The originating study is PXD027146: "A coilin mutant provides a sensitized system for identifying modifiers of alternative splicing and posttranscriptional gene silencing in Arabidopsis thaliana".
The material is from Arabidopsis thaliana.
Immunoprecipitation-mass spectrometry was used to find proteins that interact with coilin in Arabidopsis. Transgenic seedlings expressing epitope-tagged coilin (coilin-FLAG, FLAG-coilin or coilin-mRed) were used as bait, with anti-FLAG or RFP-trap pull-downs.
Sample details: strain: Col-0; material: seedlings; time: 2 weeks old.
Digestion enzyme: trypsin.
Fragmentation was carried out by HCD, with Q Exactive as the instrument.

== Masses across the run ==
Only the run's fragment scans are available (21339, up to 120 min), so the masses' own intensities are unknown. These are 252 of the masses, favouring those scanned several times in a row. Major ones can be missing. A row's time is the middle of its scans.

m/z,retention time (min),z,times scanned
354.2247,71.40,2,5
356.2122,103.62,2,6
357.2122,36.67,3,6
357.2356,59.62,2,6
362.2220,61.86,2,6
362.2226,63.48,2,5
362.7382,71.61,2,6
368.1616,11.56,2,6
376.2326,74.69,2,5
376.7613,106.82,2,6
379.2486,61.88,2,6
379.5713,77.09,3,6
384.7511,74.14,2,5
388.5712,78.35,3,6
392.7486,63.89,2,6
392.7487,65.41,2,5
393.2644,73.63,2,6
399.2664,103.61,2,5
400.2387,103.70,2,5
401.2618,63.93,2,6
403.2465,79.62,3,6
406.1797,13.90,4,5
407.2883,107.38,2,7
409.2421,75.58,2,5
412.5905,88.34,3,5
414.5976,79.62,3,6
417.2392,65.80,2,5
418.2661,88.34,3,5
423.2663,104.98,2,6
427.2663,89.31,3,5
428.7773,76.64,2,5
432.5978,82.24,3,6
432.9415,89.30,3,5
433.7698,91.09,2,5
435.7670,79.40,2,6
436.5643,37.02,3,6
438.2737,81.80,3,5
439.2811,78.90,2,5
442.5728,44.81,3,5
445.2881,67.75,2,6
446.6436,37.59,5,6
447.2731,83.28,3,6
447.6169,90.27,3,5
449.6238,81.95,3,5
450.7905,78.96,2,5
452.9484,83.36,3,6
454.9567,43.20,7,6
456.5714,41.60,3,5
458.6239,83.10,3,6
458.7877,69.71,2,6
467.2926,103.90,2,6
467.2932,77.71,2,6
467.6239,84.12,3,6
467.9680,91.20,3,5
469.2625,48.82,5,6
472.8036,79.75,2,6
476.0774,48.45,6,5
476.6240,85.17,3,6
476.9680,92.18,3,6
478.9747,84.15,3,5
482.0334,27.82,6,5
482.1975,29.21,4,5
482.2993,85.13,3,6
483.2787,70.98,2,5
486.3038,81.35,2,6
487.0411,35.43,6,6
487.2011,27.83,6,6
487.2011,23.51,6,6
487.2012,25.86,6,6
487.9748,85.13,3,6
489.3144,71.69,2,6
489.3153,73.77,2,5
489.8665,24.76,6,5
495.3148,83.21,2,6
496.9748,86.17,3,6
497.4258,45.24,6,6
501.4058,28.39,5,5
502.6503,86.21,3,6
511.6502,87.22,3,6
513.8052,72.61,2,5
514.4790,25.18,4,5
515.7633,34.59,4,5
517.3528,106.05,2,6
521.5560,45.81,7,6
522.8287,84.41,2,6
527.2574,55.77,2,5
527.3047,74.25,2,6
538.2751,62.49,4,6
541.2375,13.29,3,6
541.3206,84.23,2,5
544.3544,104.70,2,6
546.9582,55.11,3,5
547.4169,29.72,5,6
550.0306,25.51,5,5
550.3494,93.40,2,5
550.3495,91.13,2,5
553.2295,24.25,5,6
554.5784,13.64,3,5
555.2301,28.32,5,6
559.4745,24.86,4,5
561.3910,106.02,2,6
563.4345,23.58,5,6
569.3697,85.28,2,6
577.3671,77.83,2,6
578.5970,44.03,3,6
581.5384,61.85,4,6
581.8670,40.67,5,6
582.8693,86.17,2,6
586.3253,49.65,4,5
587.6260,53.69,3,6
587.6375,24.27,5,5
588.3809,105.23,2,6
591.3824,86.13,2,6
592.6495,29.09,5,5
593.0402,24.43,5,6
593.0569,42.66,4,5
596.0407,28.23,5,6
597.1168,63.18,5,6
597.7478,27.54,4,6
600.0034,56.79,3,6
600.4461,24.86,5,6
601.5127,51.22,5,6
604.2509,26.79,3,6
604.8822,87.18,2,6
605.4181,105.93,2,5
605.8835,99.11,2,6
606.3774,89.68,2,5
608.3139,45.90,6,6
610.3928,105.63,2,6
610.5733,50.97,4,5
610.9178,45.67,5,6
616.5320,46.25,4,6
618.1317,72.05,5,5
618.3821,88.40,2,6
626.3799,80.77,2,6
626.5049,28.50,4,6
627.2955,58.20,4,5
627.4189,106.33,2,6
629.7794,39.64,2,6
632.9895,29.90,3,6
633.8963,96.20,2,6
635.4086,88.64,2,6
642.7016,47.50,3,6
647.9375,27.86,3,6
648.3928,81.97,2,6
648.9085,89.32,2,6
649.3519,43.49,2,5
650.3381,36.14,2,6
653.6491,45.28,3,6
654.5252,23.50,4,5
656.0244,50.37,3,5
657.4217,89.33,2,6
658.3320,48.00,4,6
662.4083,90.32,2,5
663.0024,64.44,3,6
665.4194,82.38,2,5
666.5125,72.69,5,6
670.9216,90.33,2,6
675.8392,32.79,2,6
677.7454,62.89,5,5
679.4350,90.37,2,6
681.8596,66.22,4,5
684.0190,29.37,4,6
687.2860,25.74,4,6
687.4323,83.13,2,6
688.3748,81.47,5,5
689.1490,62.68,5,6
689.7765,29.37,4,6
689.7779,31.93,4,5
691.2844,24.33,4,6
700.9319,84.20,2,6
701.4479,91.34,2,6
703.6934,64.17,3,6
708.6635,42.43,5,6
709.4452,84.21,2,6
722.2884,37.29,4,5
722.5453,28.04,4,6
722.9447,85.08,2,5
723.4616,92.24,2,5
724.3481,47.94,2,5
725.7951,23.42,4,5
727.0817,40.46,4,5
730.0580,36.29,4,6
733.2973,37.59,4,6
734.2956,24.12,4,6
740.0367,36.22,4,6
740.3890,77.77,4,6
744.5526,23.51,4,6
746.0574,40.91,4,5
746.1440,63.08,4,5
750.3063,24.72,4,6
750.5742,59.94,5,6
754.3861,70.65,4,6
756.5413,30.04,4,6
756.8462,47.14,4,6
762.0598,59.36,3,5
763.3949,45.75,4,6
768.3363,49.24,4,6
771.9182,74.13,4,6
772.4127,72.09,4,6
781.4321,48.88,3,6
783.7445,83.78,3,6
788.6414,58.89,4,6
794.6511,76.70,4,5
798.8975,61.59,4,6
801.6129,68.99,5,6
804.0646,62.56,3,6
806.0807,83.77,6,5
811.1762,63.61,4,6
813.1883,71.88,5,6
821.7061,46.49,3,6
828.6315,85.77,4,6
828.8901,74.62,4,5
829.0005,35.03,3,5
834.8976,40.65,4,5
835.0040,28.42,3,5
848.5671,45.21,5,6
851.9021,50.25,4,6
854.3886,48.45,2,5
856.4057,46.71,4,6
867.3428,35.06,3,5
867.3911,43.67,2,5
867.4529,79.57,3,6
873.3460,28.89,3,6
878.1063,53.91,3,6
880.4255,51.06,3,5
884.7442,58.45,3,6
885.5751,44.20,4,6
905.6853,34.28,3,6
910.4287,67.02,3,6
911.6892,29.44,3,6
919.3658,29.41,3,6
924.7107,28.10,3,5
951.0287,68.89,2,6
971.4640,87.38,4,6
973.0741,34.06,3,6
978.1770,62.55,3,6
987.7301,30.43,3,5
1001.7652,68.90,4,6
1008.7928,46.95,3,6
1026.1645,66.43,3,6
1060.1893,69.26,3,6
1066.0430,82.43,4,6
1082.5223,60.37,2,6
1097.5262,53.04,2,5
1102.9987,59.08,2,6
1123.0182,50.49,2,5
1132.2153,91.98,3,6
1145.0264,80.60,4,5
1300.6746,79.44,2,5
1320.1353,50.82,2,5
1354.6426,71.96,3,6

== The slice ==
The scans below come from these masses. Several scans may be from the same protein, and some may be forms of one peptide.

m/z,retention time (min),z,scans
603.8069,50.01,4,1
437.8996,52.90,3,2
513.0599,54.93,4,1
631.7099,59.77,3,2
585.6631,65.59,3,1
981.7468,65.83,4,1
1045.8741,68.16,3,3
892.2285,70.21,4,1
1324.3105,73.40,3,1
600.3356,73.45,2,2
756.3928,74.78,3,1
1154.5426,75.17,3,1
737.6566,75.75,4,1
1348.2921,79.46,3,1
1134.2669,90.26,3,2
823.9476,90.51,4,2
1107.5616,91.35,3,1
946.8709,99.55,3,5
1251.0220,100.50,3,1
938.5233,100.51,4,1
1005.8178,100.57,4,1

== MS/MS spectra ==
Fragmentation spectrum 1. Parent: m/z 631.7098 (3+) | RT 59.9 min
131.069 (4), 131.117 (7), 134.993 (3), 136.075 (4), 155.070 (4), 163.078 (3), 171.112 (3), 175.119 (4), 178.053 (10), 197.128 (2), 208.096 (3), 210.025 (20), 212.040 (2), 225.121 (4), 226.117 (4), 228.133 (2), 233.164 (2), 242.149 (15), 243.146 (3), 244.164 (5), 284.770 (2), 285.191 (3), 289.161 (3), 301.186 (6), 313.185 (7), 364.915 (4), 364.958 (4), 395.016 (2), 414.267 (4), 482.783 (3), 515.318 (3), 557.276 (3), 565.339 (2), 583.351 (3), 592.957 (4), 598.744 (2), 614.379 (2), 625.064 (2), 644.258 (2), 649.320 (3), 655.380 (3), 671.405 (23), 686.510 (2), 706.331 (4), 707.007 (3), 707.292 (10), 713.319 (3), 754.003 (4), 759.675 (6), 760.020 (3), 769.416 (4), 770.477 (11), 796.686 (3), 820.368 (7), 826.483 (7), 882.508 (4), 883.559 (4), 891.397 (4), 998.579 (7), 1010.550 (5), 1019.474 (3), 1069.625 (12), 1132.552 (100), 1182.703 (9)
Match: LQAGVNKLADLVGVTLGPK, probability 99%
From: Chaperonin 60 subunit beta 1, chloroplastic (CPN60B1, P21240) (or a close relative)
Peak labels: 225.121: b2-NH3 | 228.133: int. AGV | 242.149: b2 | 244.164: y2 | 285.191: a3 | 301.186: y3 | 313.185: b3 | 414.267: y4 | 515.318: y5 | 583.351: y12-NH3++ | 614.379: y6 | 671.405: y7 | 770.477: y8 | 826.483: y17++ | 883.559: y9 | 998.579: y10 | 1010.550: b10 | 1069.625: y11 | 1182.703: y12

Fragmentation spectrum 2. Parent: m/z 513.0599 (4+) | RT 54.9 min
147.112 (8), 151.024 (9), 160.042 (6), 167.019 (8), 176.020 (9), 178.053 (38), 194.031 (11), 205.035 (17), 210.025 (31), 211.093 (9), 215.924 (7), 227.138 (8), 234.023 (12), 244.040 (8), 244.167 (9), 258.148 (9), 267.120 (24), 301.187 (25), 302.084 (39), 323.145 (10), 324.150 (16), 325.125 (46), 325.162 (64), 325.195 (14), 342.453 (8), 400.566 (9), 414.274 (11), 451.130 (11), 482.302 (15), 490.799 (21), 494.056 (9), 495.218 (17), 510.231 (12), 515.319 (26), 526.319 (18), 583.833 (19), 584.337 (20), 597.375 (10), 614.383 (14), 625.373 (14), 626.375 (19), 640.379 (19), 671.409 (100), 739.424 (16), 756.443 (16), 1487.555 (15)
Against scan 1, the neutral mass is about 156.10 Da heavier. The peaks in common include scan 1's y2, y3, y4, y5, y6 and y7.
Match: RLQAGVNKLADLVGVTLGPK, probability 99%
From: Chaperonin 60 subunit beta 1, chloroplastic (CPN60B1, P21240)
Peak labels: 147.112: y1 | 227.138: y2-NH3 | 244.167: y2 | 301.187: y3 | 414.274: y4 | 490.799: b9++ | 515.319: y5 | 526.319: b5 | 583.833: b11++ | 584.337: b11++ 13C | 614.383: y6 | 625.373: b6 | 640.379: b12++ | 671.409: y7 | 739.424: b7

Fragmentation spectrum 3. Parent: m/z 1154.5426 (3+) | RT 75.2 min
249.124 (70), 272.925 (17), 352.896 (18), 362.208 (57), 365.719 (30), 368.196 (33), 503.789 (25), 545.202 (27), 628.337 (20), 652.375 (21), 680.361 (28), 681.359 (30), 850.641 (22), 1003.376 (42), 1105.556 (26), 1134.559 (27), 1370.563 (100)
Match: TFLM(+15.99)SDC(+57.02)VVVEIKEPEPVPVGNPMDNSGYGY picked at isotope +2, probability 50%
From: Chaperonin 60 subunit beta 1, chloroplastic (CPN60B1, P21240), if the peptide is right
Peak labels: 249.124: b2 | 362.208: b3 | 368.196: int. PVGN | 545.202: int. PMDNS | 1003.376: y9 | 1134.559: b20-H2O++ | 1370.563: y13

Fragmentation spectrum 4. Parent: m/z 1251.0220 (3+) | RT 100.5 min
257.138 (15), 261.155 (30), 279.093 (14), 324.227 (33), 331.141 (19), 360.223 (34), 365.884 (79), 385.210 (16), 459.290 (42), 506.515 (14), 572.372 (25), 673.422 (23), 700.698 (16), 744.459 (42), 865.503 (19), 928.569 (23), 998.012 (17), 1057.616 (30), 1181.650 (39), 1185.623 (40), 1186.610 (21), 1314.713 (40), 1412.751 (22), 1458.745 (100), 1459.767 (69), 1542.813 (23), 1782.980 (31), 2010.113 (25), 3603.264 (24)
Match: DLVGVLEDAIRGGYPILIIAEDIEQEALATLVVNK picked at isotope +1, probability 90%
From: Chaperonin 60 subunit beta 1, chloroplastic (CPN60B1, P21240) (or a close relative)
Peak labels: 261.155: y2 | 324.227: int. PIL | 360.223: y3 | 385.210: b4 | 459.290: y4 | 572.372: y5 | 673.422: y6 | 744.459: y7 | 928.569: y9 | 1057.616: y10 | 1181.650: b11 | 1314.713: y12 | 1458.745: b14 | 1542.813: y14

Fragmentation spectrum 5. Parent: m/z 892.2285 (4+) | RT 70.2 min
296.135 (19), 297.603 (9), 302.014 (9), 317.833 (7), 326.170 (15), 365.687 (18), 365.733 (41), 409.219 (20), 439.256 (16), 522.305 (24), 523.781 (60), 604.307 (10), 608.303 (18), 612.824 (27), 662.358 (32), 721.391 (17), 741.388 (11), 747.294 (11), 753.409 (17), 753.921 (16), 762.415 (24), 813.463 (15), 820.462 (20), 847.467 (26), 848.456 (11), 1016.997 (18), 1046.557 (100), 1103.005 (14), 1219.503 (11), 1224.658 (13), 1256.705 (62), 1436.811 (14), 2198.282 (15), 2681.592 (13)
Match: SAHLLKYPDAQVISLGIGDTTEPIPEVITSAMAK, probability 90%
From: LL-diaminopimelate aminotransferase, chloroplastic (DAP, Q93ZN9)
Peak labels: 296.135: b3 | 326.170: int. PEV | 409.219: b4 | 439.256: int. IPEV | 522.305: b5 | 523.781: y10++ | 604.307: b11-NH3++ | 608.303: y6 | 612.824: b11++ | 662.358: b12++ | 721.391: y7 | 753.409: b14-H2O++ | 762.415: b14++ | 813.463: b7 | 820.462: y8 | 847.467: b16++ | 1046.557: y10 | 1256.705: y12

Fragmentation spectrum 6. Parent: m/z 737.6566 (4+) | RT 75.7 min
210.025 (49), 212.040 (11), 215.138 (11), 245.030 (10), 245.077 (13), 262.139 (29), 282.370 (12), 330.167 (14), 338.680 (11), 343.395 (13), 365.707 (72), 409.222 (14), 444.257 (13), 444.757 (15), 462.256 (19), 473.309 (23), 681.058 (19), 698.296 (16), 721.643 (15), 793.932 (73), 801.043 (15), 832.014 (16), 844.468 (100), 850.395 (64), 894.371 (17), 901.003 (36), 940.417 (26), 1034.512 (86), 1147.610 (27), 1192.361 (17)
Match: KSQYLDDIAILTGATVIREEVGLSLDK, probability 90%
From: Chaperonin 60 subunit beta 1, chloroplastic (CPN60B1, P21240) (or a close relative)
Peak labels: 215.138: int. LT | 262.139: y2 | 462.256: y4 | 793.932: y15++ | 844.468: y16++ | 850.395: b7 | 901.003: y17++ | 1034.512: b9 | 1147.610: b10

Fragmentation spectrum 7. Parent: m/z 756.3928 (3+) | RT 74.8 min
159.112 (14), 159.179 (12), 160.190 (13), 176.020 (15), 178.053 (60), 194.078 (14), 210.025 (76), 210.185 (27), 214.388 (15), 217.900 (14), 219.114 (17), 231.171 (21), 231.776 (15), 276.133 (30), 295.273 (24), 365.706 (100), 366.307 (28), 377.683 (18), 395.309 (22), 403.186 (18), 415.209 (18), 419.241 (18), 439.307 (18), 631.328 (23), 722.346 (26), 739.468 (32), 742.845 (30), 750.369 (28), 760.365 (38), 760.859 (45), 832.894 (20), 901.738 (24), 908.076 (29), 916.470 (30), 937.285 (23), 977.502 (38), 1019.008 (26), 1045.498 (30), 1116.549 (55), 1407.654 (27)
Match: LKTDYEQVSDDIKELATSVI, probability 90%
From: H/ACA ribonucleoprotein complex subunit 2-like protein (At5g08180, Q9LEY9)
Peak labels: 231.171: y2 | 750.369: b6 | 832.894: b14++ | 916.470: b16-NH3++ | 977.502: b8 | 1019.008: b18++ | 1407.654: b12

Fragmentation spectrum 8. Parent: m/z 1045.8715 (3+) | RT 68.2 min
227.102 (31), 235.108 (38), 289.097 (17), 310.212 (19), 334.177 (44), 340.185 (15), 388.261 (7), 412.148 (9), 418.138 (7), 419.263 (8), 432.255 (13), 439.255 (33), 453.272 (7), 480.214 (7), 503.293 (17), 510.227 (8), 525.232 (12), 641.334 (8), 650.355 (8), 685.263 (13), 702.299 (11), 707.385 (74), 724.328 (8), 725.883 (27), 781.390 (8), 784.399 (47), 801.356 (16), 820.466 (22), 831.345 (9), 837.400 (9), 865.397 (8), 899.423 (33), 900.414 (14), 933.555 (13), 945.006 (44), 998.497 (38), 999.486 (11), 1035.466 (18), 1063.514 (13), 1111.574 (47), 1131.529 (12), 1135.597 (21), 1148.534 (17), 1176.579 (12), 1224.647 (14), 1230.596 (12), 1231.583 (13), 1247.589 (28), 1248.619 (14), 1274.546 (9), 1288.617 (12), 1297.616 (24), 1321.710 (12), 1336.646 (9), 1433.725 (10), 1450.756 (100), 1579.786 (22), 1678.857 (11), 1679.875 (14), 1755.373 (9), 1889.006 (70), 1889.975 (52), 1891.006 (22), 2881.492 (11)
Match: YAVIC(+57.02)QENGLVPIVEPEILVDGSHDIQK, probability 99%
From: Fructose-bisphosphate aldolase 8, cytosolic (FBA8, Q9LF98) (or a close relative)
Peak labels: 227.102: int. EP | 235.108: b2 | 289.097: int. C(+57.02)Q | 310.212: int. LVP | 334.177: b3 | 340.185: int. PEI | 388.261: y3 | 418.138: int. C(+57.02)QE | 439.255: int. PIVE | 453.272: int. PEIL | 725.883: y13++ | 781.390: y14-H2O++ | 784.399: y7 | 899.423: y8 | 945.006: y17++ | 998.497: y9 | 1035.466: b9 | 1111.574: y10 | 1131.529: b10-NH3 | 1148.534: b10 | 1224.647: y11 | 1230.596: b11-NH3 | 1247.589: b11 | 1336.646: y24-NH3++ | 1433.725: y13-NH3 | 1450.756: y13 | 1579.786: y14 | 1678.857: y15 | 1889.006: y17

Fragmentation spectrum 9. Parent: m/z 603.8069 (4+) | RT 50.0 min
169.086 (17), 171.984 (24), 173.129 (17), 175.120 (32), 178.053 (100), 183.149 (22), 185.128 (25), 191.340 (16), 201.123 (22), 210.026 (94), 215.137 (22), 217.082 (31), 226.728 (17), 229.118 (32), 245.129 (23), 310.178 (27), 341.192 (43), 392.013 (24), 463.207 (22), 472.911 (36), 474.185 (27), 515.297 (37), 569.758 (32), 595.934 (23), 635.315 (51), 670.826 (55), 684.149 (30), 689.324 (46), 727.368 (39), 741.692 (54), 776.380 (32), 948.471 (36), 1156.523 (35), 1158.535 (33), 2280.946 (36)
Match: unknown

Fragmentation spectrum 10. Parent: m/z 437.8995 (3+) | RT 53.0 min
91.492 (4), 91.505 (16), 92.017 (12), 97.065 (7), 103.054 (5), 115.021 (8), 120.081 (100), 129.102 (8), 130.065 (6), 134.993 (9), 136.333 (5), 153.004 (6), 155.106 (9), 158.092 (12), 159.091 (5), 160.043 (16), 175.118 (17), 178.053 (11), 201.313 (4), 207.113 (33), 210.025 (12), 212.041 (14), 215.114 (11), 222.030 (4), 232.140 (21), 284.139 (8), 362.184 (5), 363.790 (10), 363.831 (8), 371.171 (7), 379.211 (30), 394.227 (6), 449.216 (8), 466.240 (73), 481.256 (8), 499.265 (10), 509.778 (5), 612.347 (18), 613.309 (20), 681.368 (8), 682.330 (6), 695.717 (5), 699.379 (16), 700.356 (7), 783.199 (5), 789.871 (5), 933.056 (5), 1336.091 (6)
Match: KPWSLSFSFGR, probability 99%
From: Fructose-bisphosphate aldolase 8, cytosolic (FBA8, Q9LF98) (or a close relative)
Peak labels: 120.081: imm(F) | 158.092: y1-NH3 | 159.091: imm(W) | 175.118: y1 | 215.114: y2-NH3 | 232.140: y2 | 284.139: int. PW | 362.184: y3-NH3 | 371.171: int. PWS | 379.211: y3 | 394.227: b3-H2O | 449.216: y4-NH3 | 466.240: y4 | 481.256: b4-H2O | 499.265: b4 | 612.347: b5 | 613.309: y5 | 681.368: b6-H2O | 682.330: y6-H2O | 699.379: b6

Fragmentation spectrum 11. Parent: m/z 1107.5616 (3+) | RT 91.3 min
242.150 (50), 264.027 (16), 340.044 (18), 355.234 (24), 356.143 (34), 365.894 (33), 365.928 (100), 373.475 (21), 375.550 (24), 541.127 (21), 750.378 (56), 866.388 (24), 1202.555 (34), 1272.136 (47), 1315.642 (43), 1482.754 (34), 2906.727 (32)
Match: QLIYNFPEELFADAGILAIEHADFEGIER, probability 60%
From: T-complex protein 1 subunit beta (CCT2, Q940P8), if the peptide is right
Peak labels: 242.150: b2 | 355.234: b3 | 356.143: int. PEE | 750.378: y6 | 1202.555: y10 | 1315.642: y11

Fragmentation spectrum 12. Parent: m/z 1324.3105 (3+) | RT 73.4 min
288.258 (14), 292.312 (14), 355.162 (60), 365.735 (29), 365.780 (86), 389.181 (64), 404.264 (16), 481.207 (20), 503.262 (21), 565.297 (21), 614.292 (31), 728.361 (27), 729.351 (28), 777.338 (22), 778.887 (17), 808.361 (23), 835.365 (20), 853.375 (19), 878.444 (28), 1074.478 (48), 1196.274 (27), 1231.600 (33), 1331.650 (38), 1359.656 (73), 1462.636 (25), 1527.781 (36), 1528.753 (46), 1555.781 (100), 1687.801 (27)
Match: unassigned

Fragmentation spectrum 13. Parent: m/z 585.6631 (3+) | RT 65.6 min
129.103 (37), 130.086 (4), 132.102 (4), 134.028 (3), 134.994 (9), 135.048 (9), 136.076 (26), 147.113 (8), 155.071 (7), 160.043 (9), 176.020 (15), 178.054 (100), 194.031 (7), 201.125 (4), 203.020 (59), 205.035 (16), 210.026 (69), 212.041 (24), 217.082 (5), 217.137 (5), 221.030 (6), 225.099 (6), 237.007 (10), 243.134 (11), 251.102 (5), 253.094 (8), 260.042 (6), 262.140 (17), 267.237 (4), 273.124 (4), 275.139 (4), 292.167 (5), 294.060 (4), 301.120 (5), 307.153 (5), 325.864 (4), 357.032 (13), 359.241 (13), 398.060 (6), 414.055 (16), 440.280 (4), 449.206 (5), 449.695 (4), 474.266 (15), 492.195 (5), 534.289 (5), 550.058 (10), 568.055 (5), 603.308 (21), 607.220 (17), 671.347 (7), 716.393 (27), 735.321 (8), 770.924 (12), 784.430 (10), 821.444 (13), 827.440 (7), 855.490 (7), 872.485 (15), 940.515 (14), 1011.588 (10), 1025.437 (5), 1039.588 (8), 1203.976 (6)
Match: ITNARDLVGVLEDAIR, probability 99%
From: Chaperonin 60 subunit beta 1, chloroplastic (CPN60B1, P21240)
Peak labels: 359.241: y3 | 474.266: y4 | 603.308: y5 | 671.347: b6 | 716.393: y6 | 770.924: y14++ | 784.430: b7 | 821.444: y15++ | 872.485: y8 | 940.515: b9 | 1011.588: a10 | 1039.588: b10

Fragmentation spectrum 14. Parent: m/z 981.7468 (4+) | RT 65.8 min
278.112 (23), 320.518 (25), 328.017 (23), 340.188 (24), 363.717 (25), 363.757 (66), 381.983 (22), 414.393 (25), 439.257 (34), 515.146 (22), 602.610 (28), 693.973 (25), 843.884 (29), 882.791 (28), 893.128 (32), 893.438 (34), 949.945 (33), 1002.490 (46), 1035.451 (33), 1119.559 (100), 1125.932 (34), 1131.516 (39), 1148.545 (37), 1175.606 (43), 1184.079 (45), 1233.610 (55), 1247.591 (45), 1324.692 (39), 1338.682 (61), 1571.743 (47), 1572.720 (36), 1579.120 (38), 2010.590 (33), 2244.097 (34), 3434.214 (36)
Match: YAVIC(+57.02)QENGLVPIVEPEILVDGSHDIQKC(+57.02)AAVTER picked at isotope +1, probability 90%
From: Fructose-bisphosphate aldolase 8, cytosolic (FBA8, Q9LF98) (or a close relative)
Peak labels: 340.188: int. PEI | 843.884: y15++ | 893.438: y16++ | 1035.451: b9 | 1119.559: y20++ | 1131.516: b10-NH3 | 1148.545: b10 | 1175.606: y10 | 1184.079: y21++ | 1233.610: y22++ | 1247.591: b11 | 1338.682: y24++ | 1571.743: y14

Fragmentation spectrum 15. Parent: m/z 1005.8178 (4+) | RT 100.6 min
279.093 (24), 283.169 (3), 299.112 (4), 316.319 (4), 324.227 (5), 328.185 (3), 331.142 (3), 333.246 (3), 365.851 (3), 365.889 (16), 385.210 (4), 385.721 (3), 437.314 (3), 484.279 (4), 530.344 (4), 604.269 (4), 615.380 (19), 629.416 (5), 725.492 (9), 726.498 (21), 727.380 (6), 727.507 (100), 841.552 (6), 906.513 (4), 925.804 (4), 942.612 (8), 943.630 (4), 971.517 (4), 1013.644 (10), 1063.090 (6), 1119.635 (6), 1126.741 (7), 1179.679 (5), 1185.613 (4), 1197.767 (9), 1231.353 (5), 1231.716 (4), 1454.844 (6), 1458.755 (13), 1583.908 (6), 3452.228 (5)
Match: DLVGVLEDAIRGGYPILIIAEDIEQEALATLVVNKLR picked at isotope +1, probability 90%
From: Chaperonin 60 subunit beta 1, chloroplastic (CPN60B1, P21240) (or a close relative)
Peak labels: 324.227: int. PIL | 328.185: b3 | 385.210: b4 | 437.314: int. PILI | 484.279: b5 | 530.344: y4 | 629.416: y5 | 841.552: y7 | 906.513: y16++ | 942.612: y8 | 1013.644: y9 | 1063.090: y19++ | 1119.635: y20++ | 1126.741: y10 | 1197.767: y11 | 1231.353: y34+++ | 1454.844: y13 | 1458.755: b14 | 1583.908: y14

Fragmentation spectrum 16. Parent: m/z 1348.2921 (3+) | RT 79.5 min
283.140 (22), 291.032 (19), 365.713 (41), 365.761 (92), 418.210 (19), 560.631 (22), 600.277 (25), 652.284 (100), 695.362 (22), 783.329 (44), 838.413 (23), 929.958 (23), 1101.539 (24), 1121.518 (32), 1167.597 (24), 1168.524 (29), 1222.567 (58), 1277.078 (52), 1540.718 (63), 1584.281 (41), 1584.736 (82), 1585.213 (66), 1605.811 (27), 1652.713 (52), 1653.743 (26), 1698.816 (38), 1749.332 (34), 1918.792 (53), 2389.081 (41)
Match: AAFQETDISPANFVYPLFIHEGEEDTPIGAMPGC(+57.02)YR, probability 90%
From: Delta-aminolevulinic acid dehydratase 1, chloroplastic (HEMB1, Q9SFH9)
Peak labels: 283.140: int. PAN | 418.210: b4 | 652.284: y5 | 783.329: y6 | 1121.518: y10 | 1222.567: y11 | 1540.718: y27++ | 1652.713: y15 | 1918.792: y17 | 2389.081: y21

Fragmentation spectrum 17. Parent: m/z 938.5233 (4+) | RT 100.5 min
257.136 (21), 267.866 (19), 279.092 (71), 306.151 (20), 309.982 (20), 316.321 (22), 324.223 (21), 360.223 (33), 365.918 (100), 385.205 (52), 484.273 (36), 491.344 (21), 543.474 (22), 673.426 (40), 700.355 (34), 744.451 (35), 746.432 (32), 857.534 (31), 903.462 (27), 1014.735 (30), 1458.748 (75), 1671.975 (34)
Match: DLVGVLEDAIRGGYPILIIAEDIEQEALATLVVNK picked at isotope +1, probability 60%
From: Chaperonin 60 subunit beta 1, chloroplastic (CPN60B1, P21240) (or a close relative), if the peptide is right
Peak labels: 324.223: int. PIL | 360.223: y3 | 385.205: b4 | 484.273: b5 | 673.426: y6 | 744.451: y7 | 857.534: y8 | 1458.748: b14

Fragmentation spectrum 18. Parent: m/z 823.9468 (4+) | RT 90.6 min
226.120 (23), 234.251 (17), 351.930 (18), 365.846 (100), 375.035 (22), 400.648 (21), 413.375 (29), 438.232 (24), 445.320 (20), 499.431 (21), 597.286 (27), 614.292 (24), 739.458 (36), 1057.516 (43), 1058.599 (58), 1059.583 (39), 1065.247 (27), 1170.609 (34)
Match: NLRELLFTAPGALPC(+57.02)LSGVILFEETLYQK, probability 60%
From: Fructose-bisphosphate aldolase 8, cytosolic (FBA8, Q9LF98), if the peptide is right
Peak labels: 226.120: int. APG | 438.232: y3 | 614.292: int. PC(+57.02)LSGV | 739.458: b6 | 1057.516: y8 | 1058.599: b9 | 1170.609: y9

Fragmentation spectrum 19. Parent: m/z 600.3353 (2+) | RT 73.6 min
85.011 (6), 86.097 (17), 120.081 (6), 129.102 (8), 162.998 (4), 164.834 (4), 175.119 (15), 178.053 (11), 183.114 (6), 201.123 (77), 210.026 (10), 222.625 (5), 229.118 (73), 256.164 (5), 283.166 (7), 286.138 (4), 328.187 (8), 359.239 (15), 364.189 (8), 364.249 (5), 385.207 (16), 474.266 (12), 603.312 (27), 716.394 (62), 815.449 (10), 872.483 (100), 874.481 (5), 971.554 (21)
Against scan 13, the neutral mass is about 555.31 Da lighter. Recurring here: scan 13's y3, y4, y5, y6 and y8. Shifted by that mass: scan 13's b7 to 229.118 (b2 here), b9 to 385.207 (b4 here).
Match: DLVGVLEDAIR, probability 99%
From: Chaperonin 60 subunit beta 1, chloroplastic (CPN60B1, P21240) (or a close relative)
Peak labels: 86.097: imm(L/I) | 175.119: y1 | 201.123: a2 | 229.118: b2 | 256.164: int. VGV | 328.187: b3 | 359.239: y3 | 385.207: b4 | 474.266: y4 | 603.312: y5 | 716.394: y6 | 872.483: y8 | 971.554: y9

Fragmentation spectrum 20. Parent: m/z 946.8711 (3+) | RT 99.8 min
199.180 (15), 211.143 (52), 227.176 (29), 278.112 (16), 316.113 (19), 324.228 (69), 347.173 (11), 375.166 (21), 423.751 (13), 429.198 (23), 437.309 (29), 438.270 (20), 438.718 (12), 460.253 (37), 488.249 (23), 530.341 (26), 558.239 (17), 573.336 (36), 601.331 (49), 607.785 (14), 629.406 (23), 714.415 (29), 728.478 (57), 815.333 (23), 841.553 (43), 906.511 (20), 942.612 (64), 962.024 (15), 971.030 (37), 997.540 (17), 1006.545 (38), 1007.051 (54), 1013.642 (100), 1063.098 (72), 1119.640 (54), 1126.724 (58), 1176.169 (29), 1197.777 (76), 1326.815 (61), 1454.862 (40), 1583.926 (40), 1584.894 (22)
Match: GGYPILIIAEDIEQEALATLVVNKLR, probability 99%
From: Chaperonin 60 subunit beta 1, chloroplastic (CPN60B1, P21240) (or a close relative)
Peak labels: 199.180: int. IL-CO | 211.143: int. PI | 227.176: int. IL | 278.112: b3 | 316.113: int. AED | 324.228: int. PIL | 347.173: a4 | 375.166: b4 | 429.198: int. IAED | 437.309: int. PILI | 460.253: a5 | 488.249: b5 | 530.341: y4 | 573.336: a6 | 601.331: b6 | 629.406: y5 | 714.415: b7 | 728.478: y6 | 841.553: y7 | 906.511: y16++ | 942.612: y8 | 962.024: y17-H2O++ | 971.030: y17++ | 997.540: y18-H2O++ | 1006.545: y18++ | 1007.051: y18++ 13C | 1013.642: y9 | 1063.098: y19++ | 1119.640: y20++ | 1126.724: y10 | 1176.169: y21++ | 1197.777: y11 | 1326.815: y12 | 1454.862: y13 | 1583.926: y14

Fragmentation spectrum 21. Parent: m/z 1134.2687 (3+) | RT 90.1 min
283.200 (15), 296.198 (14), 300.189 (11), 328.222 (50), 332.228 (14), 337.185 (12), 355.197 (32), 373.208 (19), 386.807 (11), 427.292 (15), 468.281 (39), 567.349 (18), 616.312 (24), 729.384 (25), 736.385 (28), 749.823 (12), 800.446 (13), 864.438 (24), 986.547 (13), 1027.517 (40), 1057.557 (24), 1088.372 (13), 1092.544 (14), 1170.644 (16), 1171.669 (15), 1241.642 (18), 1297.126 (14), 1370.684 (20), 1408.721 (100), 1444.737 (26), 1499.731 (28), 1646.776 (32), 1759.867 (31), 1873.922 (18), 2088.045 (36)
Match: TLLVSAPGLGQYISGAILFEETLYQSTTDGKK, probability 90%
From: Fructose-bisphosphate aldolase 1, chloroplastic (FBA1, Q9SJU4)
Peak labels: 300.189: int. LVS | 328.222: b3 | 332.228: y3 | 355.197: int. VSAP | 427.292: b4 | 567.349: b6-H2O | 616.312: int. PGLGQY | 736.385: y7 | 864.438: y8 | 1027.517: y9 | 1092.544: y20-NH3++ | 1241.642: y11 | 1370.684: y12 | 1408.721: y26++ | 1499.731: y13 | 1646.776: y14 | 1759.867: y15 | 2088.045: y19

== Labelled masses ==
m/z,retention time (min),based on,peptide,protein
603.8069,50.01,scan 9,no label,-
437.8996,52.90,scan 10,KPWSLSFSFGR,FBA8 (or a close relative)
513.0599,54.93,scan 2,RLQAGVNKLADLVGVTLGPK,CPN60B1
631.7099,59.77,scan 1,LQAGVNKLADLVGVTLGPK,CPN60B1 (or a close relative)
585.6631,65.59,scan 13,ITNARDLVGVLEDAIR,CPN60B1
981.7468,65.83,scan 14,YAVIC(+57.02)QENGLVPIVEPEILVDGSHDIQKC(+57.02)AAVTER picked at isotope +1,FBA8 (or a close relative)
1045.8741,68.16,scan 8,YAVIC(+57.02)QENGLVPIVEPEILVDGSHDIQK,FBA8 (or a close relative)
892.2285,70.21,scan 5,SAHLLKYPDAQVISLGIGDTTEPIPEVITSAMAK,DAP
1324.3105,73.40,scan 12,no label,-
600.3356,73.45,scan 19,DLVGVLEDAIR,CPN60B1 (or a close relative)
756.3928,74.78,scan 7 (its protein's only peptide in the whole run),LKTDYEQVSDDIKELATSVI,At5g08180 (rests on one peptide)
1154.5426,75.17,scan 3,TFLM(+15.99)SDC(+57.02)VVVEIKEPEPVPVGNPMDNSGYGY picked at isotope +2 (uncertain),"CPN60B1, if the peptide is right"
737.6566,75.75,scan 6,KSQYLDDIAILTGATVIREEVGLSLDK,CPN60B1 (or a close relative)
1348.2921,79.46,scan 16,AAFQETDISPANFVYPLFIHEGEEDTPIGAMPGC(+57.02)YR,HEMB1
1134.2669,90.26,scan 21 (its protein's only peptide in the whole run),TLLVSAPGLGQYISGAILFEETLYQSTTDGKK,FBA1 (rests on one peptide)
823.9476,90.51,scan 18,NLRELLFTAPGALPC(+57.02)LSGVILFEETLYQK (uncertain),"FBA8, if the peptide is right"
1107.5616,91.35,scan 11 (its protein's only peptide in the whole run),QLIYNFPEELFADAGILAIEHADFEGIER (uncertain),"CCT2, if the peptide is right (rests on one peptide)"
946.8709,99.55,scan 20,GGYPILIIAEDIEQEALATLVVNKLR,CPN60B1 (or a close relative)
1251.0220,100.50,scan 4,DLVGVLEDAIRGGYPILIIAEDIEQEALATLVVNK picked at isotope +1,CPN60B1 (or a close relative)
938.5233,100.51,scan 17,DLVGVLEDAIRGGYPILIIAEDIEQEALATLVVNK picked at isotope +1 (uncertain),"CPN60B1 (or a close relative), if the peptide is right"
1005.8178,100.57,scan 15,DLVGVLEDAIRGGYPILIIAEDIEQEALATLVVNKLR picked at isotope +1,CPN60B1 (or a close relative)

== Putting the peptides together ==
- Scans 1, 2, 4, 6, 13, 15, 19 and 20: 8 peptides of Chaperonin 60 subunit beta 1, chloroplastic (CPN60B1, P21240). These scans cover residues 70-89, 281-322 and 339-365 of its 600 residues. 6 of the peptides could also come from a close relative. Scans 3 and 17 may belong here too.
- Scans 8, 10 and 14: 3 peptides of Fructose-bisphosphate aldolase 8, cytosolic (FBA8, Q9LF98). These scans cover residues 169-203 and 288-298 of its 358 residues. Each could also come from a close relative. Scan 18 may belong here too.